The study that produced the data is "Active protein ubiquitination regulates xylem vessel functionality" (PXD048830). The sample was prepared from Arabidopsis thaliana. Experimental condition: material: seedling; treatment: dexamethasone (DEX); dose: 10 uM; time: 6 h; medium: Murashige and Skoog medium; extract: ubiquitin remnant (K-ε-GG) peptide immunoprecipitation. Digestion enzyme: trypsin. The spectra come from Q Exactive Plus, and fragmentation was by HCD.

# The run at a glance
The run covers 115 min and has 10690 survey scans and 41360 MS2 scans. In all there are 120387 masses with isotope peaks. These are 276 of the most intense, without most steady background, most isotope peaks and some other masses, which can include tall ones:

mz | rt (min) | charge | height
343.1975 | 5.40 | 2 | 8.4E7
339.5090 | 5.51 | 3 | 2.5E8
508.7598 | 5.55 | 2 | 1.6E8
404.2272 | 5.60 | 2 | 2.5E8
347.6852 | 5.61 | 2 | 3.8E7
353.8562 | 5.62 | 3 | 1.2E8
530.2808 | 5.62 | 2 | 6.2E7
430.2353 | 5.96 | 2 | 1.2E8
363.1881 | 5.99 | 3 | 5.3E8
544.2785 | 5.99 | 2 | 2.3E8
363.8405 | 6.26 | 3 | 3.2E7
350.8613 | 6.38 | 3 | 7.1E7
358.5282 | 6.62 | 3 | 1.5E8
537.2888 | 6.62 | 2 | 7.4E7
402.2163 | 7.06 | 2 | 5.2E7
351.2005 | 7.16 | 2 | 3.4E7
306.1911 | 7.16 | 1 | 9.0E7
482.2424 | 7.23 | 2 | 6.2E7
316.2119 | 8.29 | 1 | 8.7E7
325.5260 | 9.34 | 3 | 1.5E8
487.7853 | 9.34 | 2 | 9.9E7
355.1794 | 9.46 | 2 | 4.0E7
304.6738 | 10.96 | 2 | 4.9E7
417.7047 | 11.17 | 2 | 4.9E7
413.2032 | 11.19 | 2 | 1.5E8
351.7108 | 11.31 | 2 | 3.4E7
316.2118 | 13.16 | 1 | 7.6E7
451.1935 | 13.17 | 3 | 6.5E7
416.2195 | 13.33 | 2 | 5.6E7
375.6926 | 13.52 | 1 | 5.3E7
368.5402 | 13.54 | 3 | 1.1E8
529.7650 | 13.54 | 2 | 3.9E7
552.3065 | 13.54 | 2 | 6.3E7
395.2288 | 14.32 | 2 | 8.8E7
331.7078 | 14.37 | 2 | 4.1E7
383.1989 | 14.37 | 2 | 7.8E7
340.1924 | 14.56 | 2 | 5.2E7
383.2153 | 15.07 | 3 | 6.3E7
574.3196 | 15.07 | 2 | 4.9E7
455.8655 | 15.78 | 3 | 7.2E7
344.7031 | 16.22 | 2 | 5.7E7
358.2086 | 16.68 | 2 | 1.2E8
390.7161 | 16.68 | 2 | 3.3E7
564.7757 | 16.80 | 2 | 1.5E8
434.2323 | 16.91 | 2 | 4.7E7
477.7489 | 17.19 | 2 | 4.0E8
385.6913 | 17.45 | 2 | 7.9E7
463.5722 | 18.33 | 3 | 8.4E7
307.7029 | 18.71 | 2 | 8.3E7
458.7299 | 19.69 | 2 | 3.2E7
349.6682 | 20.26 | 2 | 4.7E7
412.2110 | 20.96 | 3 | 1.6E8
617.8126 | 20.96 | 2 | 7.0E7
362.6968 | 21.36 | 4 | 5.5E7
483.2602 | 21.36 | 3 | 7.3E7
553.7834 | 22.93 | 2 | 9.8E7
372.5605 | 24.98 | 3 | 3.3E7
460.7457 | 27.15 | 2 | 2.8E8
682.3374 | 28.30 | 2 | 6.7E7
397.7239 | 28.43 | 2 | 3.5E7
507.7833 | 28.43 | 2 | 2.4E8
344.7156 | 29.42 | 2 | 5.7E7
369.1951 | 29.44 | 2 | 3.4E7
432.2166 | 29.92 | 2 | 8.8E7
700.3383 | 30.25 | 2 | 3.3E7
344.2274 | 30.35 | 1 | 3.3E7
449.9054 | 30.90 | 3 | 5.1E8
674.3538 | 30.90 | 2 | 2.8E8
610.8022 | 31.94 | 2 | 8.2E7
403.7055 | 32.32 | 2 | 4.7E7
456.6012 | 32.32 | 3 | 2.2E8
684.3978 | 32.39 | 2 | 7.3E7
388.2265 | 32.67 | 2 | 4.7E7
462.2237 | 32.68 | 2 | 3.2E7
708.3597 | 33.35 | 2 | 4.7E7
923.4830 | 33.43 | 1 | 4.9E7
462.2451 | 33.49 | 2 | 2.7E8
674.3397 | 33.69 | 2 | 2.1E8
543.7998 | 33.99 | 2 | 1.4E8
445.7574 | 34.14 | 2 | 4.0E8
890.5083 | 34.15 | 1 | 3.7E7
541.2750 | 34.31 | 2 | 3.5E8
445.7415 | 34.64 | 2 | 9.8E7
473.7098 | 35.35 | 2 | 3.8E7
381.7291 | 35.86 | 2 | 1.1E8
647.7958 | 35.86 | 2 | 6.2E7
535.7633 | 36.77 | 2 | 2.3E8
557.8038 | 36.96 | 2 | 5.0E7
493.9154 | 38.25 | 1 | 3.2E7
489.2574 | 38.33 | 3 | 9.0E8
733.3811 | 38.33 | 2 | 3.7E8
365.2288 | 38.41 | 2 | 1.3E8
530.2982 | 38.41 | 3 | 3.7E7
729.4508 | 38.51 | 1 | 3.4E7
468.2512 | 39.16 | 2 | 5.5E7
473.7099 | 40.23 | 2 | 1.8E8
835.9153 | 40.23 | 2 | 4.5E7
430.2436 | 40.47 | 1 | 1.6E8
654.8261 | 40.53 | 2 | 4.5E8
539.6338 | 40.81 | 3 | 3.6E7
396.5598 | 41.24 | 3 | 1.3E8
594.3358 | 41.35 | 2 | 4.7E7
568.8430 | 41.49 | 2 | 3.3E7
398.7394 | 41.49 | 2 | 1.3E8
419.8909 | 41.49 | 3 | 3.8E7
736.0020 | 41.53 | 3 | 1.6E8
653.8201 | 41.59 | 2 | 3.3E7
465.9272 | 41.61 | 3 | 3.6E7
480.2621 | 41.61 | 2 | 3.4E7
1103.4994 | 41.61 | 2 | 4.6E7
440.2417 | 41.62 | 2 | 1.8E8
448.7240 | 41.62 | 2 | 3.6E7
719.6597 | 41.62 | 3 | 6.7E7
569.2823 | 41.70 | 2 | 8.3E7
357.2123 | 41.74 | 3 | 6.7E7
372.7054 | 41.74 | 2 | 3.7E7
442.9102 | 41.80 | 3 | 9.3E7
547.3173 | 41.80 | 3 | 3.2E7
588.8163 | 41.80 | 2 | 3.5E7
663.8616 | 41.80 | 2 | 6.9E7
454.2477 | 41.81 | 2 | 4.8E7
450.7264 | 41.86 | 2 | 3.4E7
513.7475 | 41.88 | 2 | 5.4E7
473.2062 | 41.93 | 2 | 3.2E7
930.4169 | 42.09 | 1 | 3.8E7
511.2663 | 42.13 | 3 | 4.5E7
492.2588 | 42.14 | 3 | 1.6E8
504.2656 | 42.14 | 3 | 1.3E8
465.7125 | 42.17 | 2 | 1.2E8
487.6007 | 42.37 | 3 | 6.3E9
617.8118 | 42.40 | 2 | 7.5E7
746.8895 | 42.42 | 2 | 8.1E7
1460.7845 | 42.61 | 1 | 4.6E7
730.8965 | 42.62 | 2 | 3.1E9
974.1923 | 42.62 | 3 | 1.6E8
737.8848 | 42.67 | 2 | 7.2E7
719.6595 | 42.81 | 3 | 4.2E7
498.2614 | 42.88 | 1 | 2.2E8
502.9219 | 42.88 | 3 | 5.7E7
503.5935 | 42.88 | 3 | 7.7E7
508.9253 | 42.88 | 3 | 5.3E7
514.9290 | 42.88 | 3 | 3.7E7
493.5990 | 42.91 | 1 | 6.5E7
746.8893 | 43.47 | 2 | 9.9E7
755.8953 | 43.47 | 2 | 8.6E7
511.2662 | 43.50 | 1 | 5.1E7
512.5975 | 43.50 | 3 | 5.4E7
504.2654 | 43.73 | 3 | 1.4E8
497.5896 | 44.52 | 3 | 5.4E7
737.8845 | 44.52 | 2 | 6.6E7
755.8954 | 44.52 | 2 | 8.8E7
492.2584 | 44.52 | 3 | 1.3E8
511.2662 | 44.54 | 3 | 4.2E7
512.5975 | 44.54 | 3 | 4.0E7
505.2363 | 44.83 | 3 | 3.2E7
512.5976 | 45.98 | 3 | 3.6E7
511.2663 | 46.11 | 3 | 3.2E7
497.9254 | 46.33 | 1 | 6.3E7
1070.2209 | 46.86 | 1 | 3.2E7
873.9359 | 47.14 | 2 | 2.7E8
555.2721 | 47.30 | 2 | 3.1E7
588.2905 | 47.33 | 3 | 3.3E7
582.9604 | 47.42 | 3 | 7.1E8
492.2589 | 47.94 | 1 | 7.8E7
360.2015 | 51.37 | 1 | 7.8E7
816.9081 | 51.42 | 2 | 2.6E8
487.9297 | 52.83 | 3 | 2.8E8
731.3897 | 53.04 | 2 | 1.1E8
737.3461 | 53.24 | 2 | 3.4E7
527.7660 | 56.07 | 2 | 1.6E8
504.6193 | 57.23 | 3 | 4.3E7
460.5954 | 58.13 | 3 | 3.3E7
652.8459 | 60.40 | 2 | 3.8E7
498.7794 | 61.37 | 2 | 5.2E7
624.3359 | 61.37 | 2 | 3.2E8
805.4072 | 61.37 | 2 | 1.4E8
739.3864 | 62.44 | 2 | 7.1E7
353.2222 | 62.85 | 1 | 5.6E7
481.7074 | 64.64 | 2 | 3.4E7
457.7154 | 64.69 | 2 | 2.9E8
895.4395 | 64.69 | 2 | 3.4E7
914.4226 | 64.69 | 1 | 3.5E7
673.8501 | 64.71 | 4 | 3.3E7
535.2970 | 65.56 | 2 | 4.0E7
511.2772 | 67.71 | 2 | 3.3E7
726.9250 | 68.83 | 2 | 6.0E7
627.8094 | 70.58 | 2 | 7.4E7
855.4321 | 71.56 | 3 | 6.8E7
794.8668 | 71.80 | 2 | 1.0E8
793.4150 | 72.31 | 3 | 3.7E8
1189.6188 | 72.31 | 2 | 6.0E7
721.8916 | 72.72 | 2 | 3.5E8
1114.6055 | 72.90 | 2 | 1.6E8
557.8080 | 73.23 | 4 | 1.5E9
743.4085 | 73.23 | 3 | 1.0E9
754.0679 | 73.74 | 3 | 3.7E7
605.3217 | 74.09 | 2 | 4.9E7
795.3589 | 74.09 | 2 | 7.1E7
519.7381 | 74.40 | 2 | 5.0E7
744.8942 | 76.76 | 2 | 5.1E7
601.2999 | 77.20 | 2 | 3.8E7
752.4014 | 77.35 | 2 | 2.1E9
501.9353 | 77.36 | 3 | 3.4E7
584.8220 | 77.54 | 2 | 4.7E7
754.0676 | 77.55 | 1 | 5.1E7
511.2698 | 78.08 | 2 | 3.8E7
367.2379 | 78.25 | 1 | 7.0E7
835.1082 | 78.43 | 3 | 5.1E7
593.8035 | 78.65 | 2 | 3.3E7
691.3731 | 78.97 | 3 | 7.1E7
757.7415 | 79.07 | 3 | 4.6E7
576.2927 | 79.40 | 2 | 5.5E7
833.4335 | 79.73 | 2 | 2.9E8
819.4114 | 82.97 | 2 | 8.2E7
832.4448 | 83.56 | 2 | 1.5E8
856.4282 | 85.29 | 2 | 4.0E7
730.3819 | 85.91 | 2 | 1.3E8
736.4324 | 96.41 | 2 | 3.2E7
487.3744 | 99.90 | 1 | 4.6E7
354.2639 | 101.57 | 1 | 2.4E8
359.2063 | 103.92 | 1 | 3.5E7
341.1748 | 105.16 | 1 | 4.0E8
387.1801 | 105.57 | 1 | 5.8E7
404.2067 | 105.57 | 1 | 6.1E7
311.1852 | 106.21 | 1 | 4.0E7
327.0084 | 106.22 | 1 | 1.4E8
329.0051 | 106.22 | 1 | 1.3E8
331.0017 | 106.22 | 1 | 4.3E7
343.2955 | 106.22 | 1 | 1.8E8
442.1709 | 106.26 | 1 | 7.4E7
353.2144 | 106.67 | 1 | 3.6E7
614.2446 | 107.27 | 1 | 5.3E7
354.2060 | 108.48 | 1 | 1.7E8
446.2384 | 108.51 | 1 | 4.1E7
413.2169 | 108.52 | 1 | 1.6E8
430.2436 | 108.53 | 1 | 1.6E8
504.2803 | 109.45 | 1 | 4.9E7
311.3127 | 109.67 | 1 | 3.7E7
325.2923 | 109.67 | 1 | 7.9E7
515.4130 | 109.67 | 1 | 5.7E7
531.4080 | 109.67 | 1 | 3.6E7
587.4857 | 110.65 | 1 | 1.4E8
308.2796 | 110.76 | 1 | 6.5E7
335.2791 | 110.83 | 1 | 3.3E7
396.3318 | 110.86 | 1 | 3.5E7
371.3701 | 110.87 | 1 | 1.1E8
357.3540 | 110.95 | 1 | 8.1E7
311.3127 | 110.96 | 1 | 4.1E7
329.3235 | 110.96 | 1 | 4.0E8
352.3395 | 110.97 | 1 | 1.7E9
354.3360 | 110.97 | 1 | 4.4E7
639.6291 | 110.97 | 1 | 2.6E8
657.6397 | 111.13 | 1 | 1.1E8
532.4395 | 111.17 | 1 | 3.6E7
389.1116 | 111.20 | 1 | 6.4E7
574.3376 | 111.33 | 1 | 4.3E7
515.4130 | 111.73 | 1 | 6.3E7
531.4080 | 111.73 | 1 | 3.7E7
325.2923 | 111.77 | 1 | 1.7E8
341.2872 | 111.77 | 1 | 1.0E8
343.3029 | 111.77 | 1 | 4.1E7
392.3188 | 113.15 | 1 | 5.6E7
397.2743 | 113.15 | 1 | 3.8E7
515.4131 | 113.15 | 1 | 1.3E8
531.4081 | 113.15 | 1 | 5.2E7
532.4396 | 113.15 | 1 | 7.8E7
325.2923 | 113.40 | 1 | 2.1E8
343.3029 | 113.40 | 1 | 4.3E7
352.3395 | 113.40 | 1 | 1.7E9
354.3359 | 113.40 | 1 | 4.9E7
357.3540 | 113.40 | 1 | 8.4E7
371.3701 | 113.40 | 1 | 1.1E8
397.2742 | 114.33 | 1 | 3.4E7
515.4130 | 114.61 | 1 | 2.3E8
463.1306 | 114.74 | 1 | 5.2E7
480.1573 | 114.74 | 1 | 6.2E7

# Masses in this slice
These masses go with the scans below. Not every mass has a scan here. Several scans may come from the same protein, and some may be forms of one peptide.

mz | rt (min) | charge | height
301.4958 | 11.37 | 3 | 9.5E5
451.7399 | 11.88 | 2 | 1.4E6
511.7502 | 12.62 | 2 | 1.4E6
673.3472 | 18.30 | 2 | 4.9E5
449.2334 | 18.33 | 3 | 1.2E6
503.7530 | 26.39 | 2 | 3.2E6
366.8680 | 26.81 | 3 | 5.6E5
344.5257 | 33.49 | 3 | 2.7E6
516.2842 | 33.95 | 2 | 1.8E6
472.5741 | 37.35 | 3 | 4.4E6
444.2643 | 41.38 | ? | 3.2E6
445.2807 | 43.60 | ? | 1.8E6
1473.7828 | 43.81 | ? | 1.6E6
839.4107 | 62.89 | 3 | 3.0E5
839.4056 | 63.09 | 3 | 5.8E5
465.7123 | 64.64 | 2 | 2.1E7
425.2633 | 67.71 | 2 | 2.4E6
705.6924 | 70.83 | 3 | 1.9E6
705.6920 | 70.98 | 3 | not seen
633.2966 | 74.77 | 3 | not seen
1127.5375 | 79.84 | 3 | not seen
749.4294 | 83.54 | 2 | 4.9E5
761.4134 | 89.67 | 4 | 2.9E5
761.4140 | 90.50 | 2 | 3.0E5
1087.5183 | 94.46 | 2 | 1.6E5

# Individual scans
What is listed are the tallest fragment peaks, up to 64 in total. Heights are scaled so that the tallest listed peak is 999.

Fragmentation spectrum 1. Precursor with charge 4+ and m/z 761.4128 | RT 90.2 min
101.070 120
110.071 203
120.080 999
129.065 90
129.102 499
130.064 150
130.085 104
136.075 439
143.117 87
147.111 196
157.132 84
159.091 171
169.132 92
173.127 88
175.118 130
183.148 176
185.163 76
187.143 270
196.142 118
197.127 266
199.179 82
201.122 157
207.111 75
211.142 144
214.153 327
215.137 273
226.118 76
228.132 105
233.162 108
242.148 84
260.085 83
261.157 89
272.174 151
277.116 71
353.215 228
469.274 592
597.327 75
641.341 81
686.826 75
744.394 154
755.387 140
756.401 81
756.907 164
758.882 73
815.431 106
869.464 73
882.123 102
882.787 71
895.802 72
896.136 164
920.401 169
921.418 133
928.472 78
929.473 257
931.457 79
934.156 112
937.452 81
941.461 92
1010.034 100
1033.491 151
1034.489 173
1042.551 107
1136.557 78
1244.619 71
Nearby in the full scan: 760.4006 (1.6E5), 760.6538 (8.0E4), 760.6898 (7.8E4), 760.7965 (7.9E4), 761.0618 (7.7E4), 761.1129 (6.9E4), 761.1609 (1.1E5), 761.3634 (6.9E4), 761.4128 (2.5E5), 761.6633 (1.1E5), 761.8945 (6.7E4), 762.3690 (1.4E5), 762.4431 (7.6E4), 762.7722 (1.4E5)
Candidate sequences:
#1 QIGVFLDLHFINKPEFTLNAFQPPQK via the M+1 peak | 90%
Protein: NADPH:quinone oxidoreductase (NQR, Q9LK88)
Identified fragments: 101.070 is a1; 110.071 is immonium H; 120.080 is immonium F; 129.102 is y1-H2O; 130.085 is y1-NH3; 147.111 is y1; 214.153 is a2; 242.148 is b2; 469.274 is y4; 597.327 is y5; 744.394 is y6; 758.882 is y13++; 815.431 is y7; 869.464 is b8-NH3; 882.123 is y22+++; 929.473 is y8; 934.156 is y24+++; 1010.034 is y17++; 1042.551 is y9

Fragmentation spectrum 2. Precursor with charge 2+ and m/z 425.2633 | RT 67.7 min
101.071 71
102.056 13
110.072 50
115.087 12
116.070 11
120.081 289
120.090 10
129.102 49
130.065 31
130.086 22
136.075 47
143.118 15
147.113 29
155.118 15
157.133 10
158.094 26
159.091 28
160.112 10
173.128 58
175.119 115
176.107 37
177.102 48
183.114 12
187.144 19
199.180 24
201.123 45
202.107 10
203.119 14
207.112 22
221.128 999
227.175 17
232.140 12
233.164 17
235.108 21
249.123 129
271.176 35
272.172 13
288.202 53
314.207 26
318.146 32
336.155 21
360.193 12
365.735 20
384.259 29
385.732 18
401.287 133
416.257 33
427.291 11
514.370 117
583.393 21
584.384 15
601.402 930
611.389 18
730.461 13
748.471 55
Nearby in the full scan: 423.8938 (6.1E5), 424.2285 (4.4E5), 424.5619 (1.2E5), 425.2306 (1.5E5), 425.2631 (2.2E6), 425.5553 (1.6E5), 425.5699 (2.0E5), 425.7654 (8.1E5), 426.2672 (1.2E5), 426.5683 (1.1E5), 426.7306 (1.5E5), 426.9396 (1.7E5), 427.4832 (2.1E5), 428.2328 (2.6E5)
Candidate sequences:
#1 TFSILLR | 99%
Protein: Protein REDUCED CHLOROPLAST COVERAGE 1 (REC1, F4HS99)
Identified fragments: 120.081 is immonium F; 158.094 is y1-NH3; 173.128 is int SI-CO; 175.119 is y1; 183.114 is int SI-H2O; 199.180 is int IL-CO; 201.123 is int SI; 207.112 is int FS-CO; 221.128 is a2; 227.175 is int IL; 235.108 is int FS; 249.123 is b2; 271.176 is y2-NH3; 288.202 is y2; 314.207 is int SIL; 318.146 is b3-H2O; 336.155 is b3; 365.735 is y6-H2O++; 384.259 is y3-NH3; 401.287 is y3; 416.257 is parent-H2O++; 427.291 is int SILL; 514.370 is y4; 583.393 is y5-H2O; 601.402 is y5; 730.461 is y6-H2O; 748.471 is y6

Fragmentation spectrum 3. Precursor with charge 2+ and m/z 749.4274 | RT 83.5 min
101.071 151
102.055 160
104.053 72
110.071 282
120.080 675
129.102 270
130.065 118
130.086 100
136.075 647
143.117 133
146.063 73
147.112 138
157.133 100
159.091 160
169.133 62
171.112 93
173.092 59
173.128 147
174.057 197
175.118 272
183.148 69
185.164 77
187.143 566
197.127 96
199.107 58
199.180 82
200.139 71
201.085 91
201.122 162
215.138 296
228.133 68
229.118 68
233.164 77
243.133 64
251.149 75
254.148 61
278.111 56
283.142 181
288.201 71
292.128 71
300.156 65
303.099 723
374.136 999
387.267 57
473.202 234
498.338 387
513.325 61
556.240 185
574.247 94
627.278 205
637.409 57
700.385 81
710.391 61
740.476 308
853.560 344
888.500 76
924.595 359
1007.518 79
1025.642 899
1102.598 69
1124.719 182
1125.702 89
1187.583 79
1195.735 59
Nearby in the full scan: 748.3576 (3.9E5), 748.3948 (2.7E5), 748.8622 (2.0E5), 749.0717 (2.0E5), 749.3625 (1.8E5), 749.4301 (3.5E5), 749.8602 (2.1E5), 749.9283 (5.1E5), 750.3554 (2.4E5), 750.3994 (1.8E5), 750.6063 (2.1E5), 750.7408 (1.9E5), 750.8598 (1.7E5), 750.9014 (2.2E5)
Candidate sequences:
#1 (ac)-MEAVTAIK(gg)PLIR | 99%
Protein: NADPH:quinone oxidoreductase (NQR, Q9LK88)
Identified fragments: 102.055 is immonium E; 104.053 is immonium M; 143.117 is int AV-CO; 146.063 is a1; 171.112 is int AV; 173.092 is int TA; 173.128 is int VT-CO; 174.057 is b1; 175.118 is y1; 201.085 is int EA; 201.122 is int VT; 288.201 is y2; 300.156 is int EAV; 303.099 is b2; 374.136 is b3; 473.202 is b4; 498.338 is y4; 513.325 is y8++; 556.240 is b5-H2O; 574.247 is b5; 627.278 is b6-H2O; 740.476 is y5; 853.560 is y6; 924.595 is y7; 1025.642 is y8; 1124.719 is y9

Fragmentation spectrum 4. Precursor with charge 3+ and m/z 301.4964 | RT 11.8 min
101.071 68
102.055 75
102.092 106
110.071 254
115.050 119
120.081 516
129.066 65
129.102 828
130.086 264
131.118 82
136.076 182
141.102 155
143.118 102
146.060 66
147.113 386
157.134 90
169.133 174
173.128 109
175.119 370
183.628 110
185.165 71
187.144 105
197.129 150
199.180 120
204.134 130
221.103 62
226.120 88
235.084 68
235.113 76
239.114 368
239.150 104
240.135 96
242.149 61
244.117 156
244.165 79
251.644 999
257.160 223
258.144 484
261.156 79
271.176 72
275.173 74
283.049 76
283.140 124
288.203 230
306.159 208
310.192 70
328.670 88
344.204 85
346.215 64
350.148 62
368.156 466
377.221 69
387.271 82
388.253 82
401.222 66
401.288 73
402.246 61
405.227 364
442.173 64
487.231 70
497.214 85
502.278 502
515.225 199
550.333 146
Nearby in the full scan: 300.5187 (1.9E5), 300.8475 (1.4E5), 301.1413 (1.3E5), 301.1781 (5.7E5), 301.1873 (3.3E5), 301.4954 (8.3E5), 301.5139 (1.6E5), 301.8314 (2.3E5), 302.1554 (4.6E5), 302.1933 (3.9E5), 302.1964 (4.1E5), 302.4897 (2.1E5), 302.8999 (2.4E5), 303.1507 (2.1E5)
Candidate sequences:
#1 THEFLQK | 99%
Protein: Serine carboxypeptidase-like 8 (SCPL8, Q8RUW5)
Identified fragments: 101.071 is immonium Q; 102.055 is immonium E; 110.071 is immonium H; 120.081 is immonium F; 129.102 is y1-H2O; 130.086 is y1-NH3; 147.113 is y1; 221.103 is b2-H2O; 239.114 is b2; 257.160 is y2-H2O; 258.144 is y2-NH3; 275.173 is y2; 350.148 is b3-H2O; 368.156 is b3; 388.253 is y3; 487.231 is a4; 497.214 is b4-H2O; 515.225 is b4

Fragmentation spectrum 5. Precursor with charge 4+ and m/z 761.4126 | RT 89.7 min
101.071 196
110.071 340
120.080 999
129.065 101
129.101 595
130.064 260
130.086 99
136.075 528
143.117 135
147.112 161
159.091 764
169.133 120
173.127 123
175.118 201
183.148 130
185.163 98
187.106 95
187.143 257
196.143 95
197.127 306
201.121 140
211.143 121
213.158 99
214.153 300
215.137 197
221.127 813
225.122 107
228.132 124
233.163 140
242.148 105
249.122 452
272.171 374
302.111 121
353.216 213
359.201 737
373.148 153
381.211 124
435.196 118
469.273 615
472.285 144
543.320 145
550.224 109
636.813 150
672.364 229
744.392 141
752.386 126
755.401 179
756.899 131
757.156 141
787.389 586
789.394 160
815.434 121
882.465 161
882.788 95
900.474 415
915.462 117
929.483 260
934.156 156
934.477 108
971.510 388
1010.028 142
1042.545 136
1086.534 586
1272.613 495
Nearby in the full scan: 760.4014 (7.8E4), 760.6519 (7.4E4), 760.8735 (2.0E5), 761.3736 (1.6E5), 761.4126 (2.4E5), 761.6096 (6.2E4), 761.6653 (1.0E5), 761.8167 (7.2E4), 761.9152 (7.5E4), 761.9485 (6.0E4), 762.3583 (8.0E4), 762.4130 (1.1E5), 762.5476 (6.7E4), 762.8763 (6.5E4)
Candidate sequences:
#1 QIGVFLDLHFINKPEFTLNAFQPPQK via the M+1 peak | 90%
Protein: NADPH:quinone oxidoreductase (NQR, Q9LK88)
Identified fragments: 101.071 is a1; 110.071 is immonium H; 120.080 is immonium F; 129.101 is y1-H2O; 130.086 is y1-NH3; 147.112 is y1; 214.153 is a2; 225.122 is b2-NH3; 242.148 is b2; 381.211 is b4-NH3; 469.273 is y4; 744.392 is y6; 755.401 is b7-H2O; 756.899 is parent-NH3++++; 757.156 is parent-NH3++++ isotope; 815.434 is y7; 929.483 is y8; 934.156 is y24+++; 1010.028 is y17++

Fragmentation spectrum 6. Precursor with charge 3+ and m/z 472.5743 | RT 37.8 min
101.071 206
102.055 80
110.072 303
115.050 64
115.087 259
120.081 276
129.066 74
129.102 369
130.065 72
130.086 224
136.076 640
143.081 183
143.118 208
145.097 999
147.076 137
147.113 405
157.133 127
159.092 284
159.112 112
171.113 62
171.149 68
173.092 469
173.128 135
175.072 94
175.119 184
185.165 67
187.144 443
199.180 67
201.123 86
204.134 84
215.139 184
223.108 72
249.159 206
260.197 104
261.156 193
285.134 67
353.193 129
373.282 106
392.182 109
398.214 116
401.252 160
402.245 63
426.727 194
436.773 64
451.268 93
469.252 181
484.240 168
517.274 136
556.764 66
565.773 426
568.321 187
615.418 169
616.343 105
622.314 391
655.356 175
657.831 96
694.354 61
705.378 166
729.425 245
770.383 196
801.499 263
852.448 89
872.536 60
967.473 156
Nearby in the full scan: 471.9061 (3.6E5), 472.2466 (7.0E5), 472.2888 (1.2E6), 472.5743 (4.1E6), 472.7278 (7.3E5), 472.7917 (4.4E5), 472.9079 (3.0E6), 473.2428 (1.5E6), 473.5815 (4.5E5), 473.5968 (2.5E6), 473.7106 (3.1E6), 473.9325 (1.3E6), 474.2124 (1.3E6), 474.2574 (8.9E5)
Candidate sequences:
#1 TALYDFHVAHGGK | 99%
Protein: Aminomethyltransferase, mitochondrial (GDCST, O65396)
Identified fragments: 110.072 is immonium H; 115.050 is int GG; 120.081 is immonium F; 129.102 is y1-H2O; 130.086 is y1-NH3; 136.076 is immonium Y; 143.118 is int VA-CO; 145.097 is a2; 147.113 is y1; 171.113 is int VA; 173.092 is b2; 204.134 is y2; 261.156 is y3; 285.134 is int FH; 353.193 is y7++; 392.182 is int LYD; 398.214 is y4; 426.727 is y8++; 469.252 is y5; 484.240 is y9++; 556.764 is y10-H2O++; 565.773 is y10++; 568.321 is y6; 622.314 is y11++; 657.831 is y12++; 705.378 is y7; 852.448 is y8; 967.473 is y9

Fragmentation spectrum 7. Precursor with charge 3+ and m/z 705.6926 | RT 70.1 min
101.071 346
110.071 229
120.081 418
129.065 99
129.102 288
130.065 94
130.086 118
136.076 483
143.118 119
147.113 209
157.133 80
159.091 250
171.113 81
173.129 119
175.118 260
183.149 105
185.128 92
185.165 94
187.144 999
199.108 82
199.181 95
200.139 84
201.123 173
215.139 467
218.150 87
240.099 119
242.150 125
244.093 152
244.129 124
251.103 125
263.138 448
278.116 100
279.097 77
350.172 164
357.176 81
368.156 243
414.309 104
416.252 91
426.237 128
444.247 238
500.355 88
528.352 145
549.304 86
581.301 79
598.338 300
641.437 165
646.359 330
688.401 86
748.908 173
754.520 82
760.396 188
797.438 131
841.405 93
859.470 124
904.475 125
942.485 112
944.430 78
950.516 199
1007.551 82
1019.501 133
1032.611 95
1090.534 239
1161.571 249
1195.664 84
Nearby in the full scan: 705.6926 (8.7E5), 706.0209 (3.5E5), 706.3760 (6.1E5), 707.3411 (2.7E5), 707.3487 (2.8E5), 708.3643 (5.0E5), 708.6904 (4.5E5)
Candidate sequences:
#1 EQQVIDQLAADSEDLK(gg)AK | 90%
Protein: Protein REDUCED CHLOROPLAST COVERAGE 1 (REC1, F4HS99)
Identified fragments: 101.071 is immonium Q; 129.102 is y1-H2O; 130.086 is y1-NH3; 147.113 is y1; 200.139 is y2-H2O; 201.123 is y2-NH3; 218.150 is y2; 240.099 is b2-H2O; 368.156 is b3-H2O; 688.401 is y5; 841.405 is b7; 904.475 is y7; 1019.501 is y8; 1090.534 is y9; 1161.571 is y10

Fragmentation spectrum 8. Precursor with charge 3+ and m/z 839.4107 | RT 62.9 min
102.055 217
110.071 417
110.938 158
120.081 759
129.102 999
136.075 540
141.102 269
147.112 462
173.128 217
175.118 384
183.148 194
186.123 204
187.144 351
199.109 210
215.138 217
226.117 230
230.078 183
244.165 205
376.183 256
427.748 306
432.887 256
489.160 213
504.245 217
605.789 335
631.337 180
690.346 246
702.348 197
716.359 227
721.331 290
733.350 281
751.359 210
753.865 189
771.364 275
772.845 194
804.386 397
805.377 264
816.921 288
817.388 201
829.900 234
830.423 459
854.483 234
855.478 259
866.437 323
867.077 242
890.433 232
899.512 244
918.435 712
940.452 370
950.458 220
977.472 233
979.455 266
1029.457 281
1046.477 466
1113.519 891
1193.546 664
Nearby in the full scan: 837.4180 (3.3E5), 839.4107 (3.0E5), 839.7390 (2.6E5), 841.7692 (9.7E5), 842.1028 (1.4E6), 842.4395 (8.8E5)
Candidate sequences:
#1 K(gg)NVEADIDNPLFQNATQQNDK | 90%
Protein: Protein REDUCED CHLOROPLAST COVERAGE 1 (REC1, F4HS99)
Identified fragments: 102.055 is immonium E; 120.081 is immonium F; 129.102 is y1-H2O; 147.112 is y1; 376.183 is y3; 504.245 is y4; 605.789 is b10++; 702.348 is y12++; 733.350 is y6; 771.364 is b6; 804.386 is y7; 866.437 is b7-H2O; 918.435 is y8; 1029.457 is y9-NH3; 1046.477 is y9; 1113.519 is b9; 1193.546 is y10

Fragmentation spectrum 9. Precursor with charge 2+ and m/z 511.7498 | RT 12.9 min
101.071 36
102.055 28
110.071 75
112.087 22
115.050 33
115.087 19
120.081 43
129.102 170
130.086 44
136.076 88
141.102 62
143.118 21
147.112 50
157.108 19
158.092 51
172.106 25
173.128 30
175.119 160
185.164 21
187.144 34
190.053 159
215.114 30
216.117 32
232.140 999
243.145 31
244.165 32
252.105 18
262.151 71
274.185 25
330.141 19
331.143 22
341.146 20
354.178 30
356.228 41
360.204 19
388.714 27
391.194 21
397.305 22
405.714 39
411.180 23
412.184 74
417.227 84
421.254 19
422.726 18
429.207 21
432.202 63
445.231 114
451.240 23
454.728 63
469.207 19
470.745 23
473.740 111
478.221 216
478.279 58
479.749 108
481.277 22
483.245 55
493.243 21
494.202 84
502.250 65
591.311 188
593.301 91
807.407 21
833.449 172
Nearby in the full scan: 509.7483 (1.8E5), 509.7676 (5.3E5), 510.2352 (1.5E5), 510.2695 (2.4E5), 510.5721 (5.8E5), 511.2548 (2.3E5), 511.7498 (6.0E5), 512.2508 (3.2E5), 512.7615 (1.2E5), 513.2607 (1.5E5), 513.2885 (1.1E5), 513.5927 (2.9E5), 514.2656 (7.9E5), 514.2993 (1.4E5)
Candidate sequences:
#1 (ac)-M(ox)K(gg)LSESR | 99%
Protein: Uncharacterized protein At1g63310 (At1g63310, Q9C8T5)
Identified fragments: 102.055 is immonium E; 112.087 is immonium R-NH3; 157.108 is y1-H2O; 158.092 is y1-NH3; 175.119 is y1; 190.053 is b1; 262.151 is y2; 391.194 is y3; 417.227 is y6++; 478.221 is y4; 479.749 is parent-CH4SO++; 481.277 is b3-CH4SO; 591.311 is y5; 833.449 is y6

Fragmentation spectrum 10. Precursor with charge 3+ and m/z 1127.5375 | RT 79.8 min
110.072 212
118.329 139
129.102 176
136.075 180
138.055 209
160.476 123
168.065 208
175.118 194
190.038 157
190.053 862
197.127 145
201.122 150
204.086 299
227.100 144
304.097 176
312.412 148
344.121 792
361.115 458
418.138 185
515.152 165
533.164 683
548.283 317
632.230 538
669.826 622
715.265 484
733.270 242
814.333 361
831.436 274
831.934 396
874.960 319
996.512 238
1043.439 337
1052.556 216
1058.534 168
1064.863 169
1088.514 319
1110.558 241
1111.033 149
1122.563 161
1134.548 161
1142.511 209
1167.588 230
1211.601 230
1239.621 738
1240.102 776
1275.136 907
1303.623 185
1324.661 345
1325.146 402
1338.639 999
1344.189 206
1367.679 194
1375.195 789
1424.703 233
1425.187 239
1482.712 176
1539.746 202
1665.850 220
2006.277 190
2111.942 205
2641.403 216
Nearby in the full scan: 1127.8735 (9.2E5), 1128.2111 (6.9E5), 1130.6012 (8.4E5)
Candidate sequences:
#1 (ac)-M(ox)NGGDVTVAGSDDLK(gg)SPLLPVVHNDEPFER | 99%
Protein: Tonoplast dicarboxylate transporter (TDT, Q8LG88)
Identified fragments: 110.072 is immonium H; 175.118 is y1; 190.053 is b1; 197.127 is int PV; 201.122 is int VT; 227.100 is int EP; 304.097 is b2; 344.121 is int NGGD; 361.115 is b3; 418.138 is b4; 515.152 is b5-H2O; 533.164 is b5; 548.283 is y4; 632.230 is b6; 669.826 is y11++; 715.265 is b7-H2O; 733.270 is b7; 814.333 is b8-H2O; 831.436 is y14++; 831.934 is y14++ isotope; 874.960 is y15++; 1043.439 is y8; 1052.556 is y17++; 1111.033 is b21-H2O++; 1142.511 is y9; 1167.588 is y19++; 1239.621 is y21++; 1275.136 is y22++; 1324.661 is y23++; 1338.639 is y11; 1375.195 is y24++; 1424.703 is y25++

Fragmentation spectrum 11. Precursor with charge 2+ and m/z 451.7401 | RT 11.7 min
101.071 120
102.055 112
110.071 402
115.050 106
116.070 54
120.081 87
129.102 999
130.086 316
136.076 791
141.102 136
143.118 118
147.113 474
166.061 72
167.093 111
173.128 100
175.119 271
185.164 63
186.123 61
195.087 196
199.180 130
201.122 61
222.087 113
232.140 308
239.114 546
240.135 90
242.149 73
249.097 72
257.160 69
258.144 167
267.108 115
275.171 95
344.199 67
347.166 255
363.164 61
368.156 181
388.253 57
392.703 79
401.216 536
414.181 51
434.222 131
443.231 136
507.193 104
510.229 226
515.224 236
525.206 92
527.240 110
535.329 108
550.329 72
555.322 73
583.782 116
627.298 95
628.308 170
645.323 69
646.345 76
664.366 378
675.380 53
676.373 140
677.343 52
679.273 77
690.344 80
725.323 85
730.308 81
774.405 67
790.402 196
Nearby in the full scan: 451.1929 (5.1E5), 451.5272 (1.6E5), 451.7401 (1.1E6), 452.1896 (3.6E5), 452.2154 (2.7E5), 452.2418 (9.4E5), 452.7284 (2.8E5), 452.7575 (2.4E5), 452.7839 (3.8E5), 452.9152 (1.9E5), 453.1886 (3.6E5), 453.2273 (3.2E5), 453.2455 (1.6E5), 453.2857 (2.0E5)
The same neutral mass as scan 4, in a different charge state and at about the same time. Shared peaks include that scan's b2, b3, b4, y1, y2 and y3.
Candidate sequences:
#1 THEFLQK | 99%
Protein: Serine carboxypeptidase-like 8 (SCPL8, Q8RUW5)
Identified fragments: 101.071 is immonium Q; 102.055 is immonium E; 110.071 is immonium H; 120.081 is immonium F; 129.102 is y1-H2O; 130.086 is y1-NH3; 147.113 is y1; 239.114 is b2; 257.160 is y2-H2O; 258.144 is y2-NH3; 275.171 is y2; 368.156 is b3; 388.253 is y3; 392.703 is y6-NH3++; 401.216 is y6++; 443.231 is parent-NH3++; 515.224 is b4; 535.329 is y4; 628.308 is b5; 664.366 is y5

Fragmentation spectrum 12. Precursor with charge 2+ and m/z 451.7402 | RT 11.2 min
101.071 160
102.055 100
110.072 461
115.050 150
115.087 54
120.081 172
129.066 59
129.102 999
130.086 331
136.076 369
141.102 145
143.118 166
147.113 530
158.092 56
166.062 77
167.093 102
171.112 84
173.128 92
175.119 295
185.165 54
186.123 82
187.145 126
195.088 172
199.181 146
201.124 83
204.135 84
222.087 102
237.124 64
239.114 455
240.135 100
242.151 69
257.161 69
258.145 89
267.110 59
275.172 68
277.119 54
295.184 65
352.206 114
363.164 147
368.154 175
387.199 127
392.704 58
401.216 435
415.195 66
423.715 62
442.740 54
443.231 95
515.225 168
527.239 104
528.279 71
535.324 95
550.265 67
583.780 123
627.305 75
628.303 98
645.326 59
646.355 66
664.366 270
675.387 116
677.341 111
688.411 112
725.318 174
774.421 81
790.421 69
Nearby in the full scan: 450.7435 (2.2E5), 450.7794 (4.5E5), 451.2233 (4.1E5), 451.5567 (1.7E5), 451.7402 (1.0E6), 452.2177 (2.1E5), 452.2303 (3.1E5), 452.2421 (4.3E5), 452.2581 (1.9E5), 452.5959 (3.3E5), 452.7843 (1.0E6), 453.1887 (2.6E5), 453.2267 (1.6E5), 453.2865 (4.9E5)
The same precursor as scan 11. Shared peaks include scan 11's b3, b4, b5, y1, y2, y4, y5 and y6++.
Candidate sequences:
#1 THEFLQK | 99%
Protein: Serine carboxypeptidase-like 8 (SCPL8, Q8RUW5)
Identified fragments: 101.071 is immonium Q; 102.055 is immonium E; 110.072 is immonium H; 120.081 is immonium F; 129.102 is y1-H2O; 130.086 is y1-NH3; 147.113 is y1; 239.114 is b2; 257.161 is y2-H2O; 258.145 is y2-NH3; 275.172 is y2; 368.154 is b3; 392.704 is y6-NH3++; 401.216 is y6++; 443.231 is parent-NH3++; 515.225 is b4; 535.324 is y4; 628.303 is b5; 646.355 is y5-H2O; 664.366 is y5

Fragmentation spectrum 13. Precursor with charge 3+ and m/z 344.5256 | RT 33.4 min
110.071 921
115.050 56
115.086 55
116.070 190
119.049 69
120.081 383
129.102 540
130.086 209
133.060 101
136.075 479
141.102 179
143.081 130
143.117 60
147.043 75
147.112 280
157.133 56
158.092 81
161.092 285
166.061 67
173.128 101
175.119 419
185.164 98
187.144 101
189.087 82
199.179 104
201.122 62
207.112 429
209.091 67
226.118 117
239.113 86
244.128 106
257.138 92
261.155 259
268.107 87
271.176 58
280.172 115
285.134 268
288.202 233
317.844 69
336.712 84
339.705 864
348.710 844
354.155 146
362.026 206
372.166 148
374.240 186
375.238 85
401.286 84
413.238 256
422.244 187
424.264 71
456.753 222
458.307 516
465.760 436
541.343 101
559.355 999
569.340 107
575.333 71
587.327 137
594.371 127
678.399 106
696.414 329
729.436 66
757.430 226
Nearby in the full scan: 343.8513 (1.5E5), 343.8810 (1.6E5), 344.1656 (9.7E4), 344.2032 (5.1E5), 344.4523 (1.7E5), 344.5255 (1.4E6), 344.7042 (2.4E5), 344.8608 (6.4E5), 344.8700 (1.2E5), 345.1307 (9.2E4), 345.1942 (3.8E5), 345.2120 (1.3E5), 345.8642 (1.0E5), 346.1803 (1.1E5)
Candidate sequences:
#1 TSFHTGLLR | 99%
Protein: NADPH:quinone oxidoreductase (NQR, Q9LK88)
Identified fragments: 110.071 is immonium H; 120.081 is immonium F; 158.092 is y1-NH3; 161.092 is a2; 175.119 is y1; 189.087 is b2; 239.113 is int HT; 257.138 is int FH-CO; 271.176 is y2-NH3; 285.134 is int FH; 288.202 is y2; 339.705 is y6-H2O++; 348.710 is y6++; 354.155 is int SFH-H2O; 372.166 is int SFH; 401.286 is y3; 413.238 is y7-H2O++; 422.244 is y7++; 456.753 is y8-H2O++; 458.307 is y4; 465.760 is y8++; 541.343 is y5-H2O; 559.355 is y5; 678.399 is y6-H2O; 696.414 is y6

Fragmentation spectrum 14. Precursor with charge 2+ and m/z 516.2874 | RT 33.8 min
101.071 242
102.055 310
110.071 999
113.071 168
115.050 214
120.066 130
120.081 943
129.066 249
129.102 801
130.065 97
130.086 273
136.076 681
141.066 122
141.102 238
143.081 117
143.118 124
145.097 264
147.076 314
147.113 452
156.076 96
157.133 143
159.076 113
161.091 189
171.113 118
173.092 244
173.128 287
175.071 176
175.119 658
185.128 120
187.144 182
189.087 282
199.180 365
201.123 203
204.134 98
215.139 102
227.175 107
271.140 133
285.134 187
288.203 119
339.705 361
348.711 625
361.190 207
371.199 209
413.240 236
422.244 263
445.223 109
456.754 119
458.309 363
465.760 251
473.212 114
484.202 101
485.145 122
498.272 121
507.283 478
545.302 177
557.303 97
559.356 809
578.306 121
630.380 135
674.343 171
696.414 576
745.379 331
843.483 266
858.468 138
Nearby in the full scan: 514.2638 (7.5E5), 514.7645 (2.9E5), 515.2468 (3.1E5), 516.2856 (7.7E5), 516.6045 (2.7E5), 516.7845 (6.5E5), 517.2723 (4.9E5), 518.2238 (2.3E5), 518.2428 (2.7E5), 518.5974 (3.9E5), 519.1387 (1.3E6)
The same neutral mass as scan 13, at another charge and at about the same time. Shared peaks include scan 13's y1, y2, y4, y5, y6, y6++, y7++ and y8++.
Candidate sequences:
#1 TSFHTGLLR | 99%
Protein: NADPH:quinone oxidoreductase (NQR, Q9LK88)
Identified fragments: 110.071 is immonium H; 120.081 is immonium F; 141.066 is int TG-H2O; 143.118 is int GL-CO; 159.076 is int TG; 161.091 is a2; 171.113 is int GL; 175.119 is y1; 189.087 is b2; 199.180 is int LL-CO; 227.175 is int LL; 285.134 is int FH; 288.203 is y2; 339.705 is y6-H2O++; 348.711 is y6++; 413.240 is y7-H2O++; 422.244 is y7++; 456.754 is y8-H2O++; 458.309 is y4; 465.760 is y8++; 473.212 is b4; 507.283 is parent-H2O++; 559.356 is y5; 696.414 is y6; 843.483 is y7

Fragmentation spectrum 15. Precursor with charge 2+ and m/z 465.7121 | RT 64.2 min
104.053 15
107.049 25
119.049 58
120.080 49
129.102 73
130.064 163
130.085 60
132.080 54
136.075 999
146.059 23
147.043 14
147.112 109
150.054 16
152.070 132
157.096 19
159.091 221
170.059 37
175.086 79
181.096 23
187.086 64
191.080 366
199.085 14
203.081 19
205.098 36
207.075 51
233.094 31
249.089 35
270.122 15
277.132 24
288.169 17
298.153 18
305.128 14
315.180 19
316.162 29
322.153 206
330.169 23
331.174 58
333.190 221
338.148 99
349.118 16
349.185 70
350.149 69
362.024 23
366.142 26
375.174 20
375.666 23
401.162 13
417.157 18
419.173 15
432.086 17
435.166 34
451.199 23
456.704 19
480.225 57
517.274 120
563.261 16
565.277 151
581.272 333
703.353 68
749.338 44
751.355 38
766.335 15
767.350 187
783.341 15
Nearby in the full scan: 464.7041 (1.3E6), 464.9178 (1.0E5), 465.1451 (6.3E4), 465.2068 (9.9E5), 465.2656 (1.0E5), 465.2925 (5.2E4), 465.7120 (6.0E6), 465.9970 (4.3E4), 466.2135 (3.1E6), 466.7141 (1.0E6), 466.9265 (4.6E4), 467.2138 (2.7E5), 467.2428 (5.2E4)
Candidate sequences: no confident match

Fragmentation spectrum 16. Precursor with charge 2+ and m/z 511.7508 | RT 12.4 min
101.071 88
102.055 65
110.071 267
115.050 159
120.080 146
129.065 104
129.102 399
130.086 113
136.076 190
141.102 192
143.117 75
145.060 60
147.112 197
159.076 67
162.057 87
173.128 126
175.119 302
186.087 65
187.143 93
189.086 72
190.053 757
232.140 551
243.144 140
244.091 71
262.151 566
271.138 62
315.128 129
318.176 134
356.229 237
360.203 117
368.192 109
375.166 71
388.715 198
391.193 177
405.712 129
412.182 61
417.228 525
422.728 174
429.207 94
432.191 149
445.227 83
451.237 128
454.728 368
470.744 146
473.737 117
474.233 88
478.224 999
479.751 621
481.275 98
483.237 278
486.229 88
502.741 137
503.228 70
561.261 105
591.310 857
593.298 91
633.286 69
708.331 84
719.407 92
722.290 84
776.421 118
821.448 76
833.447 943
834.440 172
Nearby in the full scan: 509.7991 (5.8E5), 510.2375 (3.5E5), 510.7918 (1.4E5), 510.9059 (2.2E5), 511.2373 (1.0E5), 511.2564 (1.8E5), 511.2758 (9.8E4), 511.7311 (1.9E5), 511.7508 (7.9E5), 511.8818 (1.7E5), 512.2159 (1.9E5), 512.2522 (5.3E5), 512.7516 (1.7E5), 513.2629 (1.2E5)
Same precursor as scan 9. The peaks in common include that scan's b1, y1, y2, y3, y4, y5, y6 and y6++.
Candidate sequences:
#1 (ac)-M(ox)K(gg)LSESR | 99%
Protein: Uncharacterized protein At1g63310 (At1g63310, Q9C8T5)
Identified fragments: 102.055 is immonium E; 162.057 is a1; 175.119 is y1; 190.053 is b1; 262.151 is y2; 356.229 is int K(gg)L; 368.192 is b2-CH4SO; 391.193 is y3; 417.228 is y6++; 432.191 is b2; 478.224 is y4; 479.751 is parent-CH4SO++; 481.275 is b3-CH4SO; 502.741 is parent-H2O++; 591.310 is y5; 833.447 is y6

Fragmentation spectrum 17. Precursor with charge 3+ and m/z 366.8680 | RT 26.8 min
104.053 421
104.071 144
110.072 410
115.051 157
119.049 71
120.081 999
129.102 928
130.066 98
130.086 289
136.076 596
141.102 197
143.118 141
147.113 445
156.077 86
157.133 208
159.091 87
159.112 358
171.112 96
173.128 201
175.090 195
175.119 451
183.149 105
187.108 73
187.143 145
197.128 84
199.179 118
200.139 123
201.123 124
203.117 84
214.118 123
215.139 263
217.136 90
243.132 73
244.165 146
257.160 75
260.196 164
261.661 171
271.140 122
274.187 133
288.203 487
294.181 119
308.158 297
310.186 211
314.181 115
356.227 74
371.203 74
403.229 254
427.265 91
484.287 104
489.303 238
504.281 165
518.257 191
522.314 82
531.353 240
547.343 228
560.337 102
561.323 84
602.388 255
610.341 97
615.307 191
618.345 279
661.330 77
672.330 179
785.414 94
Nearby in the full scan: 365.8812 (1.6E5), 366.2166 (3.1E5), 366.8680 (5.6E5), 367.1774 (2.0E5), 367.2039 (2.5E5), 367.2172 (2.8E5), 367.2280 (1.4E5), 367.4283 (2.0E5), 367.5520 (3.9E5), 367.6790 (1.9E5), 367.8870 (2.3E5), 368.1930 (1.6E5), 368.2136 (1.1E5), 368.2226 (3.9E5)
Candidate sequences:
#1 AK(gg)LGPDDLR | 99%
Protein: Protein REDUCED CHLOROPLAST COVERAGE 1 (REC1, F4HS99)
Identified fragments: 175.119 is y1; 288.203 is y2; 308.158 is y5++; 314.181 is b2; 403.229 is y3; 427.265 is b3; 484.287 is b4; 518.257 is y4; 615.307 is y5; 672.330 is y6; 785.414 is y7

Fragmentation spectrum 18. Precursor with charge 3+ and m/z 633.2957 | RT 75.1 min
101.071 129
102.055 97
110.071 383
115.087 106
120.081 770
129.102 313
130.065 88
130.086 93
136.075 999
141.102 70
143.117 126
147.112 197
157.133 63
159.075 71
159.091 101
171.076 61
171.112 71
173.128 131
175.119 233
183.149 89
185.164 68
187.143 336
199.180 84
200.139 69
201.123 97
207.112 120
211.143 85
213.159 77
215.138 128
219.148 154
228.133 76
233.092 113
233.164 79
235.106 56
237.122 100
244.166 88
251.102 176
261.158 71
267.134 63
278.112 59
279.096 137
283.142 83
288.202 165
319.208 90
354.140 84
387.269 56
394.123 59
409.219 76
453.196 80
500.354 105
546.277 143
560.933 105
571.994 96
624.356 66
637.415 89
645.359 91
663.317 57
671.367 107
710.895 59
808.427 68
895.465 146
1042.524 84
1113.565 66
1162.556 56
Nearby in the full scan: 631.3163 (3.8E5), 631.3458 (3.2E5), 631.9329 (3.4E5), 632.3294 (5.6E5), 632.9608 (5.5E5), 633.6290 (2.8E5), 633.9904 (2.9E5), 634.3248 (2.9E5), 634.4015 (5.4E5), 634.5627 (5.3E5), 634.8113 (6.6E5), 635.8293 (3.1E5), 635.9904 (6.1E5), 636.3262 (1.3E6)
Candidate sequences:
#1 YDYDLNAFSYK(gg)DLR via the M+1 peak | 85%
#2 YDYDLN(deam)AFSYK(gg)DLR | 10%
Deamidation and a 13C precursor both add about 1 Da.
Protein: Protein REDUCED CHLOROPLAST COVERAGE 1 (REC1, F4HS99)
Identified fragments (first sequence): 120.081 is immonium F; 136.075 is immonium Y; 175.119 is y1; 251.102 is a2; 279.096 is b2; 288.202 is y2; 394.123 is int DYD; 645.359 is y4; 808.427 is y5; 895.465 is y6; 1042.524 is y7; 1113.565 is y8

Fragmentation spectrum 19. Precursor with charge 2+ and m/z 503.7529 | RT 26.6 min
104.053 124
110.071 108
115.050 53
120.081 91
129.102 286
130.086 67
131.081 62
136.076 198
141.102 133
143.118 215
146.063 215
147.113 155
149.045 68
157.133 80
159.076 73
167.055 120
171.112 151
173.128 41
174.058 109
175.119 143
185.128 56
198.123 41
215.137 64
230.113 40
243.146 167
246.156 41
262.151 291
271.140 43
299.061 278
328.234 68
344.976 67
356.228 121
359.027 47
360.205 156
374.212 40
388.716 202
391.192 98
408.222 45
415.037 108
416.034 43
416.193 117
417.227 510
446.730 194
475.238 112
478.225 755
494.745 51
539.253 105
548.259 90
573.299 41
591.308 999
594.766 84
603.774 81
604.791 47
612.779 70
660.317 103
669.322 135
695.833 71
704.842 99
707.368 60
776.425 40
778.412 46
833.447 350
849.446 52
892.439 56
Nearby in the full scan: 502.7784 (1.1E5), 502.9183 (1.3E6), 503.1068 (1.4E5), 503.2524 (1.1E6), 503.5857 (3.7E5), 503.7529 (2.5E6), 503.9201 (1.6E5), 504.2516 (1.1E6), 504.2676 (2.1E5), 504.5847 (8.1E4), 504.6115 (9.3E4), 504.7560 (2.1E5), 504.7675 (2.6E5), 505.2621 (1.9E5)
Against scan 9, the neutral mass is about 15.99 Da lighter. Recurring here: scan 9's y1, y2, y3, y4, y5, y6 and y6++. Shifted by that mass: that scan's b1 to 174.058.
Candidate sequences:
#1 (ac)-MK(gg)LSESR | 99%
Protein: Uncharacterized protein At1g63310 (At1g63310, Q9C8T5)
Identified fragments: 104.053 is immonium M; 146.063 is a1; 174.058 is b1; 175.119 is y1; 262.151 is y2; 328.234 is int K(gg)L-CO; 356.228 is int K(gg)L; 391.192 is y3; 408.222 is y6-H2O++; 416.193 is b2; 417.227 is y6++; 478.225 is y4; 494.745 is parent-H2O++; 573.299 is y5-H2O; 591.308 is y5; 833.447 is y6

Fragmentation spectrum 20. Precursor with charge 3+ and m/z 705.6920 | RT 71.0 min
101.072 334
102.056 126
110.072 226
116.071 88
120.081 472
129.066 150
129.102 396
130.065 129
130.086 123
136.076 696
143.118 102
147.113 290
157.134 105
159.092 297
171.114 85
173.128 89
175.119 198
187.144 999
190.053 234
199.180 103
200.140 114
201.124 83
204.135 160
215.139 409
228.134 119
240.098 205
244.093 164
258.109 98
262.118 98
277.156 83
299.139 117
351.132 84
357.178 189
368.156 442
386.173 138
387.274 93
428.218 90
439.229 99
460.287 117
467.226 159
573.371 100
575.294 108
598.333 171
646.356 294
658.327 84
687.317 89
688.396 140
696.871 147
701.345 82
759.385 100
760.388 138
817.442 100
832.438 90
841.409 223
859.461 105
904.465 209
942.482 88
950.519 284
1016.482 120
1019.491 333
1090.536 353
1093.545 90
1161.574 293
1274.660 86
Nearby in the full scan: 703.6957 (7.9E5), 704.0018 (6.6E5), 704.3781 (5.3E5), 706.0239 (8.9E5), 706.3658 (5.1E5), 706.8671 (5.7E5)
Same precursor as scan 7. The peaks in common include that scan's b7, y1, y5, y7, y8, y9 and y10.
Candidate sequences:
#1 EQQVIDQLAADSEDLK(gg)AK | 99%
Protein: Protein REDUCED CHLOROPLAST COVERAGE 1 (REC1, F4HS99)
Identified fragments: 101.072 is immonium Q; 102.056 is a1; 129.102 is y1-H2O; 130.086 is y1-NH3; 147.113 is y1; 200.140 is y2-H2O; 201.124 is y2-NH3; 240.098 is b2-H2O; 258.109 is b2; 357.178 is int IDQ; 368.156 is b3-H2O; 386.173 is b3; 460.287 is y3; 467.226 is b4-H2O; 573.371 is y4; 688.396 is y5; 759.385 is y13++; 817.442 is y6; 841.409 is b7; 904.465 is y7; 1019.491 is y8; 1090.536 is y9; 1161.574 is y10; 1274.660 is y11

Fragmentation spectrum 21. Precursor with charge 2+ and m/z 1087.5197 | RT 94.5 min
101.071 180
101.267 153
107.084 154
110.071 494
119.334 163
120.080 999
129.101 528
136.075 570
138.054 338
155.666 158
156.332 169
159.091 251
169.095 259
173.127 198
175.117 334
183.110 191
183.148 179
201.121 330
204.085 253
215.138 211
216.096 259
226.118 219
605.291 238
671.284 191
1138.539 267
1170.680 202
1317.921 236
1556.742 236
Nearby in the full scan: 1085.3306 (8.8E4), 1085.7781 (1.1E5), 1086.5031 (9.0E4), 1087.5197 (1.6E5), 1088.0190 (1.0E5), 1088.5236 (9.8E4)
Candidate sequences: not identified

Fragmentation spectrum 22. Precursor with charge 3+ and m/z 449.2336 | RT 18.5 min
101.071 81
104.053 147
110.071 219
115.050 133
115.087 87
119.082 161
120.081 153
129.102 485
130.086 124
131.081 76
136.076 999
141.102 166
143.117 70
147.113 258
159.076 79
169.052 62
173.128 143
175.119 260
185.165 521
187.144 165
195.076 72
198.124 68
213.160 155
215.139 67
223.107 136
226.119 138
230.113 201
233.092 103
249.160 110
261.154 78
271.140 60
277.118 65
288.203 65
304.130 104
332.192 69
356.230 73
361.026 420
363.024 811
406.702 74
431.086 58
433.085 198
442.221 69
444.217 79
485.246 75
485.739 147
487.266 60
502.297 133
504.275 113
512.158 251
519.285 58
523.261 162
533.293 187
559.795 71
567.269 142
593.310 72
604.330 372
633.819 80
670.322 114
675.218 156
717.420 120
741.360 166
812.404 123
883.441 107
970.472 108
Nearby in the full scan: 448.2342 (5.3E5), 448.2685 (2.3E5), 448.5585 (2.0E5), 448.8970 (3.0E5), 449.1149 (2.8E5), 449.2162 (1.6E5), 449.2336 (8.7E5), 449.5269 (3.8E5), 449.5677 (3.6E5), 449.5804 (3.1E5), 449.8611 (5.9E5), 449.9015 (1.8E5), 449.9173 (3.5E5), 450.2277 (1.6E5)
Candidate sequences:
#1 LVYSAAANASHNK | 99%
Protein: Large ribosomal subunit protein uL22c (rpl22, P56795)
Identified fragments: 110.071 is immonium H; 129.102 is y1-H2O; 130.086 is y1-NH3; 131.081 is y2++; 136.076 is immonium Y; 147.113 is y1; 185.165 is a2; 213.160 is b2; 230.113 is int SAA; 261.154 is y2; 406.702 is y8++; 442.221 is y9++; 485.246 is y4; 485.739 is y10++; 567.269 is y11++; 670.322 is y6; 741.360 is y7; 812.404 is y8; 883.441 is y9; 970.472 is y10

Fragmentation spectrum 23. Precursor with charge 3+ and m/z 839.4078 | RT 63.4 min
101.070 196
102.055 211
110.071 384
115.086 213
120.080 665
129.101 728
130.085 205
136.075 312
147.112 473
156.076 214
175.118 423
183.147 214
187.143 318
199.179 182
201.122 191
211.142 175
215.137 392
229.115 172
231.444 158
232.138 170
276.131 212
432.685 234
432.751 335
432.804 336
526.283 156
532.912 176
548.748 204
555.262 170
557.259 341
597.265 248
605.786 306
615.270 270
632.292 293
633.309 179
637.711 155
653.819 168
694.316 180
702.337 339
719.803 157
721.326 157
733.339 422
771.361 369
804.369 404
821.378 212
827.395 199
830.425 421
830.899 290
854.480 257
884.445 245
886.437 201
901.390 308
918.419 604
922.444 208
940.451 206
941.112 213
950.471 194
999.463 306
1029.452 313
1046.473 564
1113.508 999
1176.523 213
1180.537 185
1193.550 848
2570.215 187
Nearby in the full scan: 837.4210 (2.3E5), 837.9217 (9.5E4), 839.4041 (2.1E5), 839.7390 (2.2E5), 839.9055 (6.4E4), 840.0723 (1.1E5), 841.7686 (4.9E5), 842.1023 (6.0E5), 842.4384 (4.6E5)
Same precursor as scan 8. The peaks in common include scan 8's b10++, y1, y6, y7, y8, y9, y10 and y12++.
Candidate sequences:
#1 K(gg)NVEADIDNPLFQNATQQNDK | 99%
Protein: Protein REDUCED CHLOROPLAST COVERAGE 1 (REC1, F4HS99)
Identified fragments: 101.070 is immonium Q; 102.055 is immonium E; 120.080 is immonium F; 129.101 is y1-H2O; 130.085 is y1-NH3; 147.112 is y1; 183.147 is int PL-CO; 201.122 is int VE-CO; 211.142 is int PL; 229.115 is int VE; 276.131 is int FQ; 548.748 is b9-NH3++; 557.259 is b9++; 597.265 is b10-NH3++; 605.786 is b10++; 615.270 is y5-NH3; 632.292 is y5; 653.819 is y11++; 702.337 is y12++; 733.339 is y6; 771.361 is b6; 804.369 is y7; 884.445 is b7; 901.390 is y8-NH3; 918.419 is y8; 999.463 is b8; 1029.452 is y9-NH3; 1046.473 is y9; 1113.508 is b9; 1176.523 is y10-NH3; 1193.550 is y10

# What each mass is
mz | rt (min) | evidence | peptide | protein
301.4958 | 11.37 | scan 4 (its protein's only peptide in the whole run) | THEFLQK | SCPL8 (rests on one peptide)
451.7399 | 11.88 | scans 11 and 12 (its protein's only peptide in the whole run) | THEFLQK | SCPL8 (rests on one peptide)
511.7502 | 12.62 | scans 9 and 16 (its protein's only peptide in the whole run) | (ac)-M(ox)K(gg)LSESR | Uncharacterized protein At1g63310 (Q9C8T5) (rests on one peptide)
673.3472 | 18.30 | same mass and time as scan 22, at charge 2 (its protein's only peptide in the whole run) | LVYSAAANASHNK | rpl22 (rests on one peptide)
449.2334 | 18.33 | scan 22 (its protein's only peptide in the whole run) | LVYSAAANASHNK | rpl22 (rests on one peptide)
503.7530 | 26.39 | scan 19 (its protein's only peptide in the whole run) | (ac)-MK(gg)LSESR | Uncharacterized protein At1g63310 (Q9C8T5) (rests on one peptide)
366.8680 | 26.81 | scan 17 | AK(gg)LGPDDLR | REC1
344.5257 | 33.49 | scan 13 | TSFHTGLLR | NQR
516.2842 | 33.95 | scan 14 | TSFHTGLLR | NQR
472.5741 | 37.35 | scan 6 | TALYDFHVAHGGK | GDCST
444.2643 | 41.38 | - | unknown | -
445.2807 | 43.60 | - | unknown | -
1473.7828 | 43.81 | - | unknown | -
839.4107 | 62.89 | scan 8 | K(gg)NVEADIDNPLFQNATQQNDK | REC1
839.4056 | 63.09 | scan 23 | K(gg)NVEADIDNPLFQNATQQNDK | REC1
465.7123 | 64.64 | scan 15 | unknown | -
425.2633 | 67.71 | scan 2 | TFSILLR | REC1
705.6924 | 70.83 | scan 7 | EQQVIDQLAADSEDLK(gg)AK | REC1
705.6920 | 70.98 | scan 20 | EQQVIDQLAADSEDLK(gg)AK | REC1
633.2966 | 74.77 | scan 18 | YDYDLNAFSYK(gg)DLR via the M+1 peak | REC1
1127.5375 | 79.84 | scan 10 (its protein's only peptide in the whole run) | (ac)-M(ox)NGGDVTVAGSDDLK(gg)SPLLPVVHNDEPFER | TDT (rests on one peptide)
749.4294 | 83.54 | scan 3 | (ac)-MEAVTAIK(gg)PLIR | NQR
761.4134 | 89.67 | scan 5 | QIGVFLDLHFINKPEFTLNAFQPPQK via the M+1 peak | NQR
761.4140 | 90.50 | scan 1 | QIGVFLDLHFINKPEFTLNAFQPPQK via the M+1 peak | NQR
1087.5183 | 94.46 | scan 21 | unknown | -

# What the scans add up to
- Scans 1, 3, 5, 13 and 14: 3 peptides of NADPH:quinone oxidoreductase (NQR, Q9LK88). These scans cover residues 1-12, 23-31 and 138-163 of its 196 residues.
- Scans 2, 7, 8, 17, 18, 20 and 23: 5 peptides of Protein REDUCED CHLOROPLAST COVERAGE 1 (REC1, F4HS99). These scans cover residues 808-821, 1080-1088, 1281-1301, 1527-1544 and 1748-1754 of its 1797 residues.